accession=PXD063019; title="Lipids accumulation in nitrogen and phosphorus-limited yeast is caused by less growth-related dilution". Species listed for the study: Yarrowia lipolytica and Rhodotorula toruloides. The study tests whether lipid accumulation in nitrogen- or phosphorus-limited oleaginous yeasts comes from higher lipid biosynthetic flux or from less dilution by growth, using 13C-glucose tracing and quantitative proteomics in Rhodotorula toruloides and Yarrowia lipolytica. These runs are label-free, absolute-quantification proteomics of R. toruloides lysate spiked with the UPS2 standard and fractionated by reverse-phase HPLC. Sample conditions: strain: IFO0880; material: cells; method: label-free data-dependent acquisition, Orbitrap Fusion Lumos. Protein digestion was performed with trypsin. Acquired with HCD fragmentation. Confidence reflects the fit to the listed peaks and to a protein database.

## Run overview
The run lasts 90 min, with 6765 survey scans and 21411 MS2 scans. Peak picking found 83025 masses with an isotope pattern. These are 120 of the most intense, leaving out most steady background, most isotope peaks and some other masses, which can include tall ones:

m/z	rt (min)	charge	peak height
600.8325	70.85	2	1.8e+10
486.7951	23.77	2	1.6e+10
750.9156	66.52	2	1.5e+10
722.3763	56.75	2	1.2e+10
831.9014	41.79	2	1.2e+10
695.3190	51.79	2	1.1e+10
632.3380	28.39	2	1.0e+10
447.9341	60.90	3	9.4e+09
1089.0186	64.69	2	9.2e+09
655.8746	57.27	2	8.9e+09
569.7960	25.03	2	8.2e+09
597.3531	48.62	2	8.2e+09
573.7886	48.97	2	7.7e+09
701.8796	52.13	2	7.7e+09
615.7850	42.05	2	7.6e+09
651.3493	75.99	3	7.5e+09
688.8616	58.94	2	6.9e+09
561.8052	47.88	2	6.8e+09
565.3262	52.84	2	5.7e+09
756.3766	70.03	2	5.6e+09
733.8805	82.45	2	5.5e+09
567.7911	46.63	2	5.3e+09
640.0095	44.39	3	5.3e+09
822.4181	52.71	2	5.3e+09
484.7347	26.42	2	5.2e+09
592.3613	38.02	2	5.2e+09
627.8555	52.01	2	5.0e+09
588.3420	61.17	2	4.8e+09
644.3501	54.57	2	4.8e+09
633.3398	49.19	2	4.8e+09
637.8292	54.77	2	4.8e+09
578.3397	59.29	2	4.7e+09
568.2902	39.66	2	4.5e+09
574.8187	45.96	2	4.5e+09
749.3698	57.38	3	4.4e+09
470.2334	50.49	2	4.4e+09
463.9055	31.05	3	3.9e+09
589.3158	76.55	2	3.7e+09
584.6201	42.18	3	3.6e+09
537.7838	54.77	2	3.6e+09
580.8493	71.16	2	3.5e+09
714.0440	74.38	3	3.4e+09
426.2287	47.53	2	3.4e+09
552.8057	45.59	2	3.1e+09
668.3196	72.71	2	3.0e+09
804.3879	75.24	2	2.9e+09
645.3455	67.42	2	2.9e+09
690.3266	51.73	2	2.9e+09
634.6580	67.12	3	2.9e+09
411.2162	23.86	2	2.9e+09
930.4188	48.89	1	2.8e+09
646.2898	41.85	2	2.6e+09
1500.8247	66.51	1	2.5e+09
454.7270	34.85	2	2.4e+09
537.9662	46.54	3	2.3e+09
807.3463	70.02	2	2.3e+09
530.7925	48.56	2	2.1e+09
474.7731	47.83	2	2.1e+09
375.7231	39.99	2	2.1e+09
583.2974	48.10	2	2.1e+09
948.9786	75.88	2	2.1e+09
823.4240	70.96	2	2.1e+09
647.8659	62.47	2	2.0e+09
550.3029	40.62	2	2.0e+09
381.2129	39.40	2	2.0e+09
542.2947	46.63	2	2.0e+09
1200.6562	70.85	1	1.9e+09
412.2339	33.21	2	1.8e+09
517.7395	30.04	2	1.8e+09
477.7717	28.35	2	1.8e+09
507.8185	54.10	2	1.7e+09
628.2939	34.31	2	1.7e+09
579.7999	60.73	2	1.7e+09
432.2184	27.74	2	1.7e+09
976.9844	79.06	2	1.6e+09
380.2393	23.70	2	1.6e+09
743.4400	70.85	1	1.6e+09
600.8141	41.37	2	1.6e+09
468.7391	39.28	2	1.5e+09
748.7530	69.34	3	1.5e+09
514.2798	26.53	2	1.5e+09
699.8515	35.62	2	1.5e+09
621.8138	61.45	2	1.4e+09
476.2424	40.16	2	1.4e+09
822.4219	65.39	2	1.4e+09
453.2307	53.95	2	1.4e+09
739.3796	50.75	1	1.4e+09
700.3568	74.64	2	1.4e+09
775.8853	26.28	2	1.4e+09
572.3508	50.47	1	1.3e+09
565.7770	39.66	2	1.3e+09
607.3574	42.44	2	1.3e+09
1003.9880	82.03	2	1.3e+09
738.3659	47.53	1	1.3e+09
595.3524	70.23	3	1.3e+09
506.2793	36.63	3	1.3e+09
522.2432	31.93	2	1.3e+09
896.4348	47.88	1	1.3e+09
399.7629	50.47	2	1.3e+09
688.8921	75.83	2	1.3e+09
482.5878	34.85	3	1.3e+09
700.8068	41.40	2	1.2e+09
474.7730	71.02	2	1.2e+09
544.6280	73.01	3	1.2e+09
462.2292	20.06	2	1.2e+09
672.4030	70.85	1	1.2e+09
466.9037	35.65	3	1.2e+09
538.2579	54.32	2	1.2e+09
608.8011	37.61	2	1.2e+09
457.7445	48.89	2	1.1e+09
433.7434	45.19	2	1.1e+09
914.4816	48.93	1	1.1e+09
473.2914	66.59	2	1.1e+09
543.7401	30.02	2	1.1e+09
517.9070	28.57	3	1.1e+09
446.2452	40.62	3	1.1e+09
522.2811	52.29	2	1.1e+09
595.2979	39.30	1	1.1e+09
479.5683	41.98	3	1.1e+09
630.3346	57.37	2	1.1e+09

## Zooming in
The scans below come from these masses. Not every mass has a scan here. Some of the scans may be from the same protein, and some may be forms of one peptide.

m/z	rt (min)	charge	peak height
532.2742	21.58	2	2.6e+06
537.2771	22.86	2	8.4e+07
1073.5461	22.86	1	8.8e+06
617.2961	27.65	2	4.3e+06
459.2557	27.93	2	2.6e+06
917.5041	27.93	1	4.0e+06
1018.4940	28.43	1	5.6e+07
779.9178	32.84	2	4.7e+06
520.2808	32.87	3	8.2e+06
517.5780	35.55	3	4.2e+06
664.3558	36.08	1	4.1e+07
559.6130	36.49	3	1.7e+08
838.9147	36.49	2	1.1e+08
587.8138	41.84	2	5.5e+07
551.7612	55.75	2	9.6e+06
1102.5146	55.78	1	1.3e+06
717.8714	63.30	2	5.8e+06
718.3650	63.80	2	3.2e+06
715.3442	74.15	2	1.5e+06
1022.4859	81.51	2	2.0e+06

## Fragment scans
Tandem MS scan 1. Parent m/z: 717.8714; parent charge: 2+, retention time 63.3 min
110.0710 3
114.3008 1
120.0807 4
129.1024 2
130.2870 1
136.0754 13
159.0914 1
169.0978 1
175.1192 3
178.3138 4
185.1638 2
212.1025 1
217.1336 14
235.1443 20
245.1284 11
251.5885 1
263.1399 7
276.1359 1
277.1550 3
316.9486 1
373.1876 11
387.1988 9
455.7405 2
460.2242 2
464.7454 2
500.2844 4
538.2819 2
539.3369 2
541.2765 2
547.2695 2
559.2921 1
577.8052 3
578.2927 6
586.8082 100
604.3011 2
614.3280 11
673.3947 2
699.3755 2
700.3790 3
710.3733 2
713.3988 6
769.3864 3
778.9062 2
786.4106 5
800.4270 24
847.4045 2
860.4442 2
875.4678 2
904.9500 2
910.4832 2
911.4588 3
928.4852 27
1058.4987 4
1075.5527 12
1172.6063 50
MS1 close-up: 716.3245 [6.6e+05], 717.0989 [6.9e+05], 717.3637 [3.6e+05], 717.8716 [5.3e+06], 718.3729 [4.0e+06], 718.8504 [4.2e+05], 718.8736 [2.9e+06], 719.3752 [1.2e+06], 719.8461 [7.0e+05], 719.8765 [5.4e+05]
Putative peptide: YVPFQSVNLPDR 99%
Protein: 2-isopropylmalate synthase (FGENESH: predicted gene_7.356, A0A0K3CHY4)
Assignments: 120.0807 (F immonium); 136.0754 (Y immonium); 175.1192 (y_1); 235.1443 (a_2); 245.1284 (b_2-H2O); 263.1399 (b_2); 276.1359 (int(FQ)); 373.1876 (int(PFQ)); 387.1988 (y_3); 455.7405 (y_8-H2O++); 464.7454 (y_8++); 500.2844 (y_4); 538.2819 (y_9++); 559.2921 (int(PFQSV)); 577.8052 (y_10-H2O++); 578.2927 (y_10-NH3++); 586.8082 (y_10++); 614.3280 (y_5); 713.3988 (y_6); 800.4270 (y_7); 910.4832 (y_8-H2O); 911.4588 (y_8-NH3); 928.4852 (y_8); 1075.5527 (y_9); 1172.6063 (y_10)

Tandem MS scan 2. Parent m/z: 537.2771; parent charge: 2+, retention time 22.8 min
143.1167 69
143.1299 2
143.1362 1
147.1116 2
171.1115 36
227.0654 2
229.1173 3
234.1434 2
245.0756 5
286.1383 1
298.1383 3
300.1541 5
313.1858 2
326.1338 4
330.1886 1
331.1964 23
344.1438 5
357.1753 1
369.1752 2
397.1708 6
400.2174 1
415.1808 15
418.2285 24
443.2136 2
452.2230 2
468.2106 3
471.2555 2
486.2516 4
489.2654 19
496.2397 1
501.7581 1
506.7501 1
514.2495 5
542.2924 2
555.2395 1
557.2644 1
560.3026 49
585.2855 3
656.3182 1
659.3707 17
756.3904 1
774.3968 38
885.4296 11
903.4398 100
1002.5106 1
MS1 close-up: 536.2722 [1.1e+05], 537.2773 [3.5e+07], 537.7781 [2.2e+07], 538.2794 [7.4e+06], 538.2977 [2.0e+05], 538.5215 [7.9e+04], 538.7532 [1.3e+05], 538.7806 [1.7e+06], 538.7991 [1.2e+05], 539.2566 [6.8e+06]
Putative peptide: AVEDVAASPSK 99%
Protein: H/ACA ribonucleoprotein complex subunit CBF5 (FGENESH: predicted gene_7.403, A0A0K3CHP3)
Assignments: 143.1167 (a_2); 147.1116 (y_1); 171.1115 (b_2); 227.0654 (int(ED-H2O)); 229.1173 (int(VE)); 234.1434 (y_2); 245.0756 (int(ED)); 286.1383 (int(DVA)); 300.1541 (b_3); 313.1858 (y_3-H2O); 326.1338 (int(VED-H2O)); 330.1886 (y_7++); 331.1964 (y_3); 344.1438 (int(VED)); 357.1753 (int(DVAA)); 397.1708 (b_4-H2O); 400.2174 (y_4-H2O); 415.1808 (b_4); 418.2285 (y_4); 443.2136 (y_9-H2O++); 452.2230 (y_9++); 471.2555 (y_5-H2O); 486.2516 (a_5); 489.2654 (y_5); 496.2397 (b_5-H2O); 501.7581 (y_10++); 514.2495 (b_5); 542.2924 (y_6-H2O); 560.3026 (y_6); 585.2855 (b_6); 656.3182 (b_7); 659.3707 (y_7); 756.3904 (y_8-H2O); 774.3968 (y_8); 885.4296 (y_9-H2O); 903.4398 (y_9); 1002.5106 (y_10)

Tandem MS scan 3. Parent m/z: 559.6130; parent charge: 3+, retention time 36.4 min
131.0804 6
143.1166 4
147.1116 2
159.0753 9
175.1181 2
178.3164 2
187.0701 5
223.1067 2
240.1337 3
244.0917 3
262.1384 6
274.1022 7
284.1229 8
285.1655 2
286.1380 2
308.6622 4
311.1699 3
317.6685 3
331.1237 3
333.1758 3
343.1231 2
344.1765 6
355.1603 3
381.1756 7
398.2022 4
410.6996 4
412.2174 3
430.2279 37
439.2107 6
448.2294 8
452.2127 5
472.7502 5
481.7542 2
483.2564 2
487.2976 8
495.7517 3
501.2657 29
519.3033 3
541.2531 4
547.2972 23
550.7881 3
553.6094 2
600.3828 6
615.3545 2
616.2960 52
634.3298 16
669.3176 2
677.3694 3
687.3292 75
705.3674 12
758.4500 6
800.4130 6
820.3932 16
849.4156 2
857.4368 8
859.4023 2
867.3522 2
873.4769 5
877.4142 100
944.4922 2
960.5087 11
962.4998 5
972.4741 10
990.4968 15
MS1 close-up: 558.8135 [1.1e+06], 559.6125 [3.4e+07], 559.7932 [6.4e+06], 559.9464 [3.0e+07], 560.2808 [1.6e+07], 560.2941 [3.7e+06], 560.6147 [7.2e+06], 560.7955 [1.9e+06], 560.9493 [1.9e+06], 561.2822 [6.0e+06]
Putative peptide: RQYVSADGLADAPADK 99%
Protein: Cytidine deaminase-like protein (FGENESH: predicted gene_2.450, A0A0K3CA69)
Assignments: 131.0804 (int(SA-CO)); 147.1116 (y_1); 159.0753 (int(SA)); 187.0701 (int(AD)); 240.1337 (int(APA)); 244.0917 (int(ADG)); 262.1384 (y_2); 274.1022 (int(SAD)); 284.1229 (int(DAP)); 285.1655 (b_2); 286.1380 (int(DGL)); 308.6622 (b_5-H2O++); 317.6685 (b_5++); 331.1237 (int(SADG)); 333.1758 (y_3); 355.1603 (int(ADAP)); 410.6996 (b_7++); 412.2174 (y_4-H2O); 430.2279 (y_4); 439.2107 (b_8++); 448.2294 (b_3); 483.2564 (y_5-H2O); 495.7517 (b_9++); 501.2657 (y_5); 519.3033 (a_4); 547.2972 (b_4); 553.6094 (parent-H2O+++); 616.2960 (y_6); 634.3298 (b_5); 669.3176 (y_7-H2O); 677.3694 (a_6); 687.3292 (y_7); 705.3674 (b_6); 800.4130 (y_8); 820.3932 (b_7); 849.4156 (a_8); 857.4368 (y_9); 859.4023 (b_8-H2O); 877.4142 (b_8); 962.4998 (a_9); 990.4968 (b_9)

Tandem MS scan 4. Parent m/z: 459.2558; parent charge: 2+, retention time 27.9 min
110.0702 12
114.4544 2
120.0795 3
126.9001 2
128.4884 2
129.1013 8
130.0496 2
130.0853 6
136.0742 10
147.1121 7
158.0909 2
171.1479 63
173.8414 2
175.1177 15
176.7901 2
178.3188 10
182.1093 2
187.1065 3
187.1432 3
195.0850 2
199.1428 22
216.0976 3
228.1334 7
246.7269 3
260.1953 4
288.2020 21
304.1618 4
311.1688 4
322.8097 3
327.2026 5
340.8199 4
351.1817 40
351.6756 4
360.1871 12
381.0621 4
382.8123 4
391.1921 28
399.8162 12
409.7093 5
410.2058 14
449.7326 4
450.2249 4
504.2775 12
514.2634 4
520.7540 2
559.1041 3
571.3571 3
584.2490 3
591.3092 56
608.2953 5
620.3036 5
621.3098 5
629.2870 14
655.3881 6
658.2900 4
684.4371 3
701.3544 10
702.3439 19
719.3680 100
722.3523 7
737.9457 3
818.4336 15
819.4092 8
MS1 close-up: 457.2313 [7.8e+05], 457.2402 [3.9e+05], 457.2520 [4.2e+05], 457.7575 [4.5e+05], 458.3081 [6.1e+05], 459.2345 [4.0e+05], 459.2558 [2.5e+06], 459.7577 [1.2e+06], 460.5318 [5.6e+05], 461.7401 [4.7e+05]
Putative peptide: VVQSISER 99%
Protein: 2-isopropylmalate synthase (FGENESH: predicted gene_7.356, A0A0K3CHY4)
Assignments: 158.0909 (y_1-NH3); 171.1479 (a_2); 175.1177 (y_1); 199.1428 (b_2); 216.0976 (int(QS)); 228.1334 (int(VQ)); 304.1618 (y_2); 327.2026 (b_3); 351.1817 (y_6-H2O++); 351.6756 (y_6-NH3++); 360.1871 (y_6++); 391.1921 (y_3); 504.2775 (y_4); 591.3092 (y_5); 701.3544 (y_6-H2O); 702.3439 (y_6-NH3); 719.3680 (y_6); 818.4336 (y_7)

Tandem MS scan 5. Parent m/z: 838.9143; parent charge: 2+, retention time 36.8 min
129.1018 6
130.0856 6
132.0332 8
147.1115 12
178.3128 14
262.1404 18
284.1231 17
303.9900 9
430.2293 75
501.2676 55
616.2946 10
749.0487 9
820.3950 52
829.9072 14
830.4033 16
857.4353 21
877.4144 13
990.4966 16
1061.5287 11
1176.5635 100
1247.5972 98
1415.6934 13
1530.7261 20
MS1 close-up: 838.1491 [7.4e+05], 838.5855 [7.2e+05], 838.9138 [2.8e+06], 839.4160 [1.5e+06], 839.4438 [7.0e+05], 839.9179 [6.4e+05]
Same neutral mass as scan 3, at another charge and at about the same time. Shared peaks include that scan's b_8, b_9, y_1, y_2, y_4, y_5, y_6 and y_9.
Putative peptide: RQYVSADGLADAPADK 99%
Protein: Cytidine deaminase-like protein (FGENESH: predicted gene_2.450, A0A0K3CA69)
Assignments: 129.1018 (y_1-H2O); 130.0856 (y_1-NH3); 147.1115 (y_1); 262.1404 (y_2); 284.1231 (int(DAP)); 430.2293 (y_4); 501.2676 (y_5); 616.2946 (y_6); 820.3950 (b_7); 829.9072 (parent-H2O++); 830.4033 (parent-NH3++); 857.4353 (y_9); 877.4144 (b_8); 990.4966 (b_9); 1061.5287 (b_10); 1176.5635 (b_11); 1247.5972 (b_12); 1415.6934 (b_14); 1530.7261 (b_15)

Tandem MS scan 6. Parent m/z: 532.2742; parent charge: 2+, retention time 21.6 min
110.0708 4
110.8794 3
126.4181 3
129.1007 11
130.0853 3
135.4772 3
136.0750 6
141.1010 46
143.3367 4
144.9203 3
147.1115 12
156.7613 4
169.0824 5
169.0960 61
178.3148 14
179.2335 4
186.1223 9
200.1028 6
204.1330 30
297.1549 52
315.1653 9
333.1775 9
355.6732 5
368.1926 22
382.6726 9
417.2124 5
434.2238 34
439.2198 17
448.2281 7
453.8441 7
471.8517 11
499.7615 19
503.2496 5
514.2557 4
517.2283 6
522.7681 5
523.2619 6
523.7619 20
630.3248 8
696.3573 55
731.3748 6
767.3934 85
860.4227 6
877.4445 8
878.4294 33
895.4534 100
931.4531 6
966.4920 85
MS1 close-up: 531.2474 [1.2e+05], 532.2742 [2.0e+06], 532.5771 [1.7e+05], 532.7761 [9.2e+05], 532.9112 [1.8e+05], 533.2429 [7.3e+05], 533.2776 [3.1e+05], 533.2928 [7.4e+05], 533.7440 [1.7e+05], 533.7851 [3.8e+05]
Putative peptide: PAQAYVTEGK 99%
Protein: Cytidine deaminase-like protein (FGENESH: predicted gene_2.450, A0A0K3CA69)
Assignments: 129.1007 (y_1-H2O); 130.0853 (y_1-NH3); 136.0750 (Y immonium); 141.1010 (a_2); 147.1115 (y_1); 169.0960 (b_2); 186.1223 (y_2-H2O); 200.1028 (int(AQ)); 204.1330 (y_2); 297.1549 (b_3); 315.1653 (y_3-H2O); 333.1775 (y_3); 368.1926 (b_4); 434.2238 (y_4); 439.2198 (y_8-H2O++); 448.2281 (y_8++); 523.2619 (parent-H2O++); 523.7619 (parent-NH3++); 630.3248 (b_6); 696.3573 (y_6); 731.3748 (b_7); 767.3934 (y_7); 860.4227 (b_8); 877.4445 (y_8-H2O); 878.4294 (y_8-NH3); 895.4534 (y_8); 966.4920 (y_9)

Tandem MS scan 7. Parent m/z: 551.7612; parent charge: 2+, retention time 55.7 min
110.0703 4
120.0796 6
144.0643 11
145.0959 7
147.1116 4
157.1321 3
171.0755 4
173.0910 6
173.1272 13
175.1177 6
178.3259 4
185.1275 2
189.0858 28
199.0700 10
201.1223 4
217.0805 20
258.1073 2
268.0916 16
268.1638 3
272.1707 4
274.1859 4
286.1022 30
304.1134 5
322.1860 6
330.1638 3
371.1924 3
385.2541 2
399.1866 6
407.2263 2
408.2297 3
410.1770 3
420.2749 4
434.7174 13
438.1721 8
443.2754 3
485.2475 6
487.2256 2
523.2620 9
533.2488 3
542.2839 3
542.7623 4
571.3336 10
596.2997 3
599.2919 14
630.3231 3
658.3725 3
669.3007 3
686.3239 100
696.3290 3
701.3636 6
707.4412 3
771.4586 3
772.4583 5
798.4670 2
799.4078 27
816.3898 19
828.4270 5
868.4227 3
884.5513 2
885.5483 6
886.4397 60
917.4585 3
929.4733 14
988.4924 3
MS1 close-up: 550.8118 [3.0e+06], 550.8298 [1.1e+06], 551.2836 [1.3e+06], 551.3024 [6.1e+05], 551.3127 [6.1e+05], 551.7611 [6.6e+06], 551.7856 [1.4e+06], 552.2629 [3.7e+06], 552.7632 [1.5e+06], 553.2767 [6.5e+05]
Putative peptide: DTSISNYFR 99%
Protein: Cytidine deaminase-like protein (FGENESH: predicted gene_2.450, A0A0K3CA69)
Assignments: 120.0796 (F immonium); 173.1272 (int(SI-CO)); 175.1177 (y_1); 189.0858 (a_2); 199.0700 (b_2-H2O); 201.1223 (int(SI)); 217.0805 (b_2); 286.1022 (b_3-H2O); 304.1134 (b_3); 322.1860 (y_2); 399.1866 (b_4-H2O); 434.7174 (y_7-H2O++); 485.2475 (y_3); 599.2919 (y_4); 669.3007 (y_5-NH3); 686.3239 (y_5); 799.4078 (y_6); 868.4227 (y_7-H2O); 886.4397 (y_7)

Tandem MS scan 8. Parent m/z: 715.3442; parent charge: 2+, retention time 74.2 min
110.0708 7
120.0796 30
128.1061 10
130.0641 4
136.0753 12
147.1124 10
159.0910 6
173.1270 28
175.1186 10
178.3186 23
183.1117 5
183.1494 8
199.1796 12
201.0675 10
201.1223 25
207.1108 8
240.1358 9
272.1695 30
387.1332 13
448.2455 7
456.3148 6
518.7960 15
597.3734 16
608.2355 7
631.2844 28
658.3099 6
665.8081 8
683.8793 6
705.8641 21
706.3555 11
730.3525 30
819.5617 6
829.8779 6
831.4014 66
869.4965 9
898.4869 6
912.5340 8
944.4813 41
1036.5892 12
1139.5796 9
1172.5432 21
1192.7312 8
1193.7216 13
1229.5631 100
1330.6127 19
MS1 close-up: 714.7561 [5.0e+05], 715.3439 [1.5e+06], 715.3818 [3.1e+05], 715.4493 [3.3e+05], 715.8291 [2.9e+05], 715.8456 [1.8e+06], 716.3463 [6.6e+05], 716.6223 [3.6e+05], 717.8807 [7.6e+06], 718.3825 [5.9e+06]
Putative peptide: VTGC(+125.05)LTVC(+125.05)IDR 99%
Protein: H/ACA ribonucleoprotein complex subunit CBF5 (FGENESH: predicted gene_7.403, A0A0K3CHP3)
Assignments: 173.1270 (a_2); 175.1186 (y_1); 183.1117 (b_2-H2O); 201.1223 (b_2); 240.1358 (b_3-H2O); 387.1332 (int(TGC(+125.05))); 631.2844 (y_4); 665.8081 (y_10++); 730.3525 (y_5); 831.4014 (y_6); 944.4813 (y_7); 1172.5432 (y_8); 1229.5631 (y_9); 1330.6127 (y_10)

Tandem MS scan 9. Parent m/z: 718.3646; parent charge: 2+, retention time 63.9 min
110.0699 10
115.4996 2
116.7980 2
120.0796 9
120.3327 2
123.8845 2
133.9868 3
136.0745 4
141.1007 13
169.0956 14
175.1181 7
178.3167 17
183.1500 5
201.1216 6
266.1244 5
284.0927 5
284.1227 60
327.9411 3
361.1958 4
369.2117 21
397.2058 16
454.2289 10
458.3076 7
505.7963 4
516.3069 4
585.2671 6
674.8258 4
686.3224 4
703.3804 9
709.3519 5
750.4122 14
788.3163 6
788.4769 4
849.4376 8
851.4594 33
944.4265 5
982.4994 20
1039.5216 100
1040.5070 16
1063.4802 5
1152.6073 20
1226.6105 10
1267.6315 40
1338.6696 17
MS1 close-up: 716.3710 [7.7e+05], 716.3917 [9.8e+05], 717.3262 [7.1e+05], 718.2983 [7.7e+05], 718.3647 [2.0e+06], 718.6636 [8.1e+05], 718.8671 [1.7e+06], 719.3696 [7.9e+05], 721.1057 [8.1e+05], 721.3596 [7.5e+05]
Putative peptide: PADIGMTYEAVIR 99%
Protein: 2-isopropylmalate synthase (FGENESH: predicted gene_7.356, A0A0K3CHY4)
Assignments: 136.0745 (Y immonium); 141.1007 (a_2); 169.0956 (b_2); 175.1181 (y_1); 284.1227 (b_3); 369.2117 (a_4); 397.2058 (b_4); 454.2289 (b_5); 458.3076 (y_4); 585.2671 (b_6); 686.3224 (b_7); 709.3519 (parent-H2O++); 750.4122 (y_6); 851.4594 (y_7); 982.4994 (y_8); 1039.5216 (y_9); 1152.6073 (y_10); 1267.6315 (y_11); 1338.6696 (y_12)

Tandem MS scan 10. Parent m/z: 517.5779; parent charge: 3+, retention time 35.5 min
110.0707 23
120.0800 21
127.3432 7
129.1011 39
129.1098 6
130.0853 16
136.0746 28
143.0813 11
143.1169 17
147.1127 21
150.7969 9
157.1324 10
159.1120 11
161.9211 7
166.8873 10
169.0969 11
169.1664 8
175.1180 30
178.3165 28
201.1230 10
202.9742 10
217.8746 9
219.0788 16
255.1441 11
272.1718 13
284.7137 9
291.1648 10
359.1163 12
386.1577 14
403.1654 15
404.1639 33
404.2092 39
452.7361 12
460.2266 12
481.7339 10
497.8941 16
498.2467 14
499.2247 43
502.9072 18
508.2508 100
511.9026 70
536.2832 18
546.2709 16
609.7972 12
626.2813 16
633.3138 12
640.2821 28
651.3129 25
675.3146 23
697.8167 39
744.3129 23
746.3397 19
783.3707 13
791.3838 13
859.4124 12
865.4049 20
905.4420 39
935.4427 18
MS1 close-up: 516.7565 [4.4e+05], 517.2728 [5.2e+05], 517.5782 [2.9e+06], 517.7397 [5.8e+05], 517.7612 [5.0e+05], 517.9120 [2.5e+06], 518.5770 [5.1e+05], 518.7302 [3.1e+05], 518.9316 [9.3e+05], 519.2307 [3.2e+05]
Putative peptide: RC(+125.05)IMDRDTYPR 98%
Protein: H/ACA ribonucleoprotein complex subunit CBF5 (FGENESH: predicted gene_7.403, A0A0K3CHP3)
Assignments: 136.0746 (Y immonium); 175.1180 (y_1); 255.1441 (y_2-NH3); 272.1718 (y_2); 404.2092 (y_6++); 498.2467 (b_3); 499.2247 (b_7-H2O++); 511.9026 (parent-NH3+++); 536.2832 (y_4); 640.2821 (b_9++); 651.3129 (y_5); 697.8167 (y_10++); 744.3129 (b_5)

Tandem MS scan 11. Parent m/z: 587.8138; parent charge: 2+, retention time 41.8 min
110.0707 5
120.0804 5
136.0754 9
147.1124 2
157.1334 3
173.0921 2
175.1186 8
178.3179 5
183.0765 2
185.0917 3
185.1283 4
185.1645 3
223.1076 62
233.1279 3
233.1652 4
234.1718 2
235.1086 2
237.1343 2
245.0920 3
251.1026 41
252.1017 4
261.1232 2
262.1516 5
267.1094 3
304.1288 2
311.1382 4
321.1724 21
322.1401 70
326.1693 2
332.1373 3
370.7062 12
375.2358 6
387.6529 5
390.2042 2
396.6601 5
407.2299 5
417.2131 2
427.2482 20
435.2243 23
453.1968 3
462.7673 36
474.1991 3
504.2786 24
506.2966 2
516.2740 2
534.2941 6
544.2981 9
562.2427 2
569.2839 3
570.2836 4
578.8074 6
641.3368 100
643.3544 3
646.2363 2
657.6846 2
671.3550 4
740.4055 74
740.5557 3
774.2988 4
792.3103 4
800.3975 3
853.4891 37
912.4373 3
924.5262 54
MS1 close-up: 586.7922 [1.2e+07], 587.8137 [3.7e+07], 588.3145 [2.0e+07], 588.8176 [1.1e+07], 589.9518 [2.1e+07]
Putative peptide: SYALVHELSR 99%
Protein: Cytidine deaminase-like protein (FGENESH: predicted gene_2.450, A0A0K3CA69)
Assignments: 110.0707 (H immonium); 136.0754 (Y immonium); 157.1334 (int(AL-CO)); 175.1186 (y_1); 185.1283 (int(AL)); 223.1076 (a_2); 235.1086 (int(YA)); 237.1343 (int(VH)); 251.1026 (b_2); 262.1516 (y_2); 267.1094 (int(HE)); 304.1288 (b_3-H2O); 321.1724 (y_5++); 322.1401 (b_3); 370.7062 (y_6++); 375.2358 (y_3); 407.2299 (a_4); 417.2131 (b_4-H2O); 427.2482 (y_7++); 435.2243 (b_4); 462.7673 (y_8++); 504.2786 (y_4); 506.2966 (a_5); 534.2941 (b_5); 544.2981 (y_9++); 578.8074 (parent-H2O++); 641.3368 (y_5); 643.3544 (a_6); 671.3550 (b_6); 740.4055 (y_6); 800.3975 (b_7); 853.4891 (y_7); 924.5262 (y_8)

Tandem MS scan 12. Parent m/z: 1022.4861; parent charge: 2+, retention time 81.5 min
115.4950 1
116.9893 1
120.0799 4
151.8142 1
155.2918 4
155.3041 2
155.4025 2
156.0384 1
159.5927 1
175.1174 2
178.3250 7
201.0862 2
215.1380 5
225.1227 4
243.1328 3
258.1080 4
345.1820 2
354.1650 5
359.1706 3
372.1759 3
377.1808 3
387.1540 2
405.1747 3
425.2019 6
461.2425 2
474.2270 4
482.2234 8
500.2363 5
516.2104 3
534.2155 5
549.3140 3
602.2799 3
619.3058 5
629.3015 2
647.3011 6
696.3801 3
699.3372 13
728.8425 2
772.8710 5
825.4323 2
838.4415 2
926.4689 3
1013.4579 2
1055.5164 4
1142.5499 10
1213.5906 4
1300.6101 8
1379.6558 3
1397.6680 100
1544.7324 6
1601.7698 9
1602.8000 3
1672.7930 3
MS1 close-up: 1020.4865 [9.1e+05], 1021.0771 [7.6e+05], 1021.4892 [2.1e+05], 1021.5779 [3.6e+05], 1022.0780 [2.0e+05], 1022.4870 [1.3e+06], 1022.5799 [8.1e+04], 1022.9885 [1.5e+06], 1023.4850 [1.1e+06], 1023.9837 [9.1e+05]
Putative peptide: EIEAGFPSASETEFAW(+3.99)IR 85%; anything else 15%
Protein: 2-isopropylmalate synthase (FGENESH: predicted gene_7.356, A0A0K3CHY4)
Assignments: 120.0799 (F immonium); 175.1174 (y_1); 201.0862 (int(EA)); 215.1380 (a_2); 225.1227 (b_2-H2O); 243.1328 (b_2); 258.1080 (int(EAG)); 354.1650 (b_3-H2O); 372.1759 (b_3); 405.1747 (int(EAGF)); 425.2019 (b_4-H2O); 461.2425 (y_3-NH3); 482.2234 (b_5-H2O); 500.2363 (b_5); 549.3140 (y_4); 619.3058 (a_6); 629.3015 (b_6-H2O); 647.3011 (b_6); 696.3801 (y_5); 699.3372 (y_12++); 772.8710 (y_13++); 825.4323 (y_6); 926.4689 (y_7); 1055.5164 (y_8); 1142.5499 (y_9); 1213.5906 (y_10); 1300.6101 (y_11); 1379.6558 (y_12-H2O); 1397.6680 (y_12); 1544.7324 (y_13); 1601.7698 (y_14); 1672.7930 (y_15)

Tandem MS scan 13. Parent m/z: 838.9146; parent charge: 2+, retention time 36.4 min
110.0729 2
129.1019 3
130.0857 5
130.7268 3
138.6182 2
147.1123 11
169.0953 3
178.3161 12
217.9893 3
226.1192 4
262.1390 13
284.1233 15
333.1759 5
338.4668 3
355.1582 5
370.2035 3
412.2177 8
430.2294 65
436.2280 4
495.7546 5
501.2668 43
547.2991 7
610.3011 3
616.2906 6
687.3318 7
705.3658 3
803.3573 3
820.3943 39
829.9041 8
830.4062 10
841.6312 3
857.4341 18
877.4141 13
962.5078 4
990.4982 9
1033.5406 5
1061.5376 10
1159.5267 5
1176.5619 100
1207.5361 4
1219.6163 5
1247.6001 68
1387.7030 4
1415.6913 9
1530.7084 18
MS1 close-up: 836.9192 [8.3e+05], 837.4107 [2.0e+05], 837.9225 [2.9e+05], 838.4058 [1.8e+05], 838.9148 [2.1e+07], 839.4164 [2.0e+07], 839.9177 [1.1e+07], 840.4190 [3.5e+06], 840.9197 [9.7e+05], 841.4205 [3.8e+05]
Same precursor as scan 5 and at about the same time. Recurring here: scan 5's b_14, b_15, y_1, y_2, y_4, y_5, y_6 and y_9.
Putative peptide: RQYVSADGLADAPADK 99%
Protein: Cytidine deaminase-like protein (FGENESH: predicted gene_2.450, A0A0K3CA69)
Assignments: 129.1019 (y_1-H2O); 130.0857 (y_1-NH3); 147.1123 (y_1); 169.0953 (int(AP)); 262.1390 (y_2); 284.1233 (int(DAP)); 333.1759 (y_3); 355.1582 (int(ADAP)); 412.2177 (y_4-H2O); 430.2294 (y_4); 495.7546 (b_9++); 501.2668 (y_5); 547.2991 (b_4); 616.2906 (y_6); 687.3318 (y_7); 705.3658 (b_6); 820.3943 (b_7); 829.9041 (parent-H2O++); 830.4062 (parent-NH3++); 857.4341 (y_9); 877.4141 (b_8); 962.5078 (a_9); 990.4982 (b_9); 1033.5406 (a_10); 1061.5376 (b_10); 1159.5267 (b_11-NH3); 1176.5619 (b_11); 1247.6001 (b_12); 1415.6913 (b_14); 1530.7084 (b_15)

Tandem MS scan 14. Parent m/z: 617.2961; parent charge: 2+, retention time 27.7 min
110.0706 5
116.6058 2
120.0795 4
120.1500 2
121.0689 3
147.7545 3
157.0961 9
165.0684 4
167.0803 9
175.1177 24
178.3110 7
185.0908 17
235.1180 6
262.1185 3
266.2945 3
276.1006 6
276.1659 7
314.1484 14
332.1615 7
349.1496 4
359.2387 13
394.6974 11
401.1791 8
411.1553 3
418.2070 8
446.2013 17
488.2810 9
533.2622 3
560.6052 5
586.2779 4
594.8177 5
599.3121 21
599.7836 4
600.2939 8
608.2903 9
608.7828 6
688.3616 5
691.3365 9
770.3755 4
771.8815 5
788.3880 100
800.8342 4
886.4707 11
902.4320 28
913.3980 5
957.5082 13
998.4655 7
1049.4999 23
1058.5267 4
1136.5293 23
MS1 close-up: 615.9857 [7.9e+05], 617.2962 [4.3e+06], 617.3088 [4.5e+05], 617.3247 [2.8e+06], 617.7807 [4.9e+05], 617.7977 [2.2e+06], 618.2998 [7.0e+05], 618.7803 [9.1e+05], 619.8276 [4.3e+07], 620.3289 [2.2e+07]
Putative peptide: PSFNPGTQETR 99%
Protein: Cytidine deaminase-like protein (FGENESH: predicted gene_2.450, A0A0K3CA69)
Assignments: 120.0795 (F immonium); 157.0961 (a_2); 167.0803 (b_2-H2O); 175.1177 (y_1); 185.0908 (b_2); 262.1185 (int(FN)); 276.1659 (y_2); 314.1484 (b_3-H2O); 332.1615 (b_3); 349.1496 (int(SFN)); 394.6974 (y_7++); 418.2070 (a_4); 446.2013 (b_4); 533.2622 (y_4); 608.2903 (parent-H2O++); 608.7828 (parent-NH3++); 691.3365 (y_6); 770.3755 (y_7-H2O); 788.3880 (y_7); 902.4320 (y_8); 1049.4999 (y_9); 1136.5293 (y_10)

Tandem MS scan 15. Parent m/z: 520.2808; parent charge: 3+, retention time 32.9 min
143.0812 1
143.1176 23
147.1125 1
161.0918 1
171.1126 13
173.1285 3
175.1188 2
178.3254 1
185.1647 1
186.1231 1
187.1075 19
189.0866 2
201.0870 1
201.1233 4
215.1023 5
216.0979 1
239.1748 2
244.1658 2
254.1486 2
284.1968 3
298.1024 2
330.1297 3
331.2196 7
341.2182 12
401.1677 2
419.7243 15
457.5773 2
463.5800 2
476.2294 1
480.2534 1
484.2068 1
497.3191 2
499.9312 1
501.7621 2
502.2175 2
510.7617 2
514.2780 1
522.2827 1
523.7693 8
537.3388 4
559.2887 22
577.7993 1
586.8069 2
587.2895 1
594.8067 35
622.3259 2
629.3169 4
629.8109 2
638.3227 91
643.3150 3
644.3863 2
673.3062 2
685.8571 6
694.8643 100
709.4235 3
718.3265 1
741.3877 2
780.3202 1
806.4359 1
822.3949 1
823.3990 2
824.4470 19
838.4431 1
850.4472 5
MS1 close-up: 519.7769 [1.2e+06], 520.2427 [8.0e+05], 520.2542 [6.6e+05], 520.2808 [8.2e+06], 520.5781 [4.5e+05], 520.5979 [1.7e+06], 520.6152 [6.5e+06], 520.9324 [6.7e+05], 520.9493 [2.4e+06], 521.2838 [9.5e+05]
Putative peptide: AVLSAASNAAVASDRR 99%
Protein: 2-isopropylmalate synthase (FGENESH: predicted gene_7.356, A0A0K3CHY4)
Assignments: 143.0812 (int(AA)); 143.1176 (a_2); 171.1126 (b_2); 173.1285 (int(LS-CO)); 175.1188 (y_1); 201.1233 (int(LS)); 284.1968 (b_3); 331.2196 (y_2); 463.5800 (y_14+++); 480.2534 (y_9++); 514.2780 (parent-H2O+++); 523.7693 (y_10++); 559.2887 (y_11++); 587.2895 (y_5-NH3); 594.8067 (y_12++); 629.3169 (y_13-H2O++); 629.8109 (y_13-NH3++); 638.3227 (y_13++); 685.8571 (y_14-H2O++); 694.8643 (y_14++); 838.4431 (b_10-H2O)

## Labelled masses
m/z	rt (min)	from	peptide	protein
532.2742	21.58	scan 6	PAQAYVTEGK	Cytidine deaminase-like protein (A0A0K3CA69)
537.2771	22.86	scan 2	AVEDVAASPSK	H/ACA ribonucleoprotein complex subunit CBF5 (A0A0K3CHP3)
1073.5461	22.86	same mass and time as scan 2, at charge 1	AVEDVAASPSK	H/ACA ribonucleoprotein complex subunit CBF5 (A0A0K3CHP3)
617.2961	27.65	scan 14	PSFNPGTQETR	Cytidine deaminase-like protein (A0A0K3CA69)
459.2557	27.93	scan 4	VVQSISER	2-isopropylmalate synthase (A0A0K3CHY4)
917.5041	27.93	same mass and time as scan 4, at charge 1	VVQSISER	2-isopropylmalate synthase (A0A0K3CHY4)
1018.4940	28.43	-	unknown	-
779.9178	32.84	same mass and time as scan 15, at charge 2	AVLSAASNAAVASDRR	2-isopropylmalate synthase (A0A0K3CHY4)
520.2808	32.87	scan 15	AVLSAASNAAVASDRR	2-isopropylmalate synthase (A0A0K3CHY4)
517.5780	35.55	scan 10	RC(+125.05)IMDRDTYPR	H/ACA ribonucleoprotein complex subunit CBF5 (A0A0K3CHP3)
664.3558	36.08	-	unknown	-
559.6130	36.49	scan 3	RQYVSADGLADAPADK	Cytidine deaminase-like protein (A0A0K3CA69)
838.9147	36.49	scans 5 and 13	RQYVSADGLADAPADK	Cytidine deaminase-like protein (A0A0K3CA69)
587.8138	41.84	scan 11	SYALVHELSR	Cytidine deaminase-like protein (A0A0K3CA69)
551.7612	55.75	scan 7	DTSISNYFR	Cytidine deaminase-like protein (A0A0K3CA69)
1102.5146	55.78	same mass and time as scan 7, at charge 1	DTSISNYFR	Cytidine deaminase-like protein (A0A0K3CA69)
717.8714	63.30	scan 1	YVPFQSVNLPDR	2-isopropylmalate synthase (A0A0K3CHY4)
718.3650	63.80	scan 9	PADIGMTYEAVIR	2-isopropylmalate synthase (A0A0K3CHY4)
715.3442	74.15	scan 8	VTGC(+125.05)LTVC(+125.05)IDR	H/ACA ribonucleoprotein complex subunit CBF5 (A0A0K3CHP3)
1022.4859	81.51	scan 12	EIEAGFPSASETEFAW(+3.99)IR	2-isopropylmalate synthase (A0A0K3CHY4)

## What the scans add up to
- Scans 1, 4, 9, 12 and 15: 5 peptides of 2-isopropylmalate synthase (FGENESH: predicted gene_7.356, A0A0K3CHY4). These scans cover residues 36-47, 95-112, 401-413, 446-453 and 586-601 of its 614 residues.
- Scans 2, 8 and 10: 3 peptides of H/ACA ribonucleoprotein complex subunit CBF5 (FGENESH: predicted gene_7.403, A0A0K3CHP3). These scans cover residues 102-112, 342-352 and 438-448 of its 490 residues.
- Scans 3, 5, 6, 7, 11, 13 and 14: 5 peptides of Cytidine deaminase-like protein (FGENESH: predicted gene_2.450, A0A0K3CA69). These scans cover residues 188-212, 235-244, 265-274 and 389-399 of its 619 residues.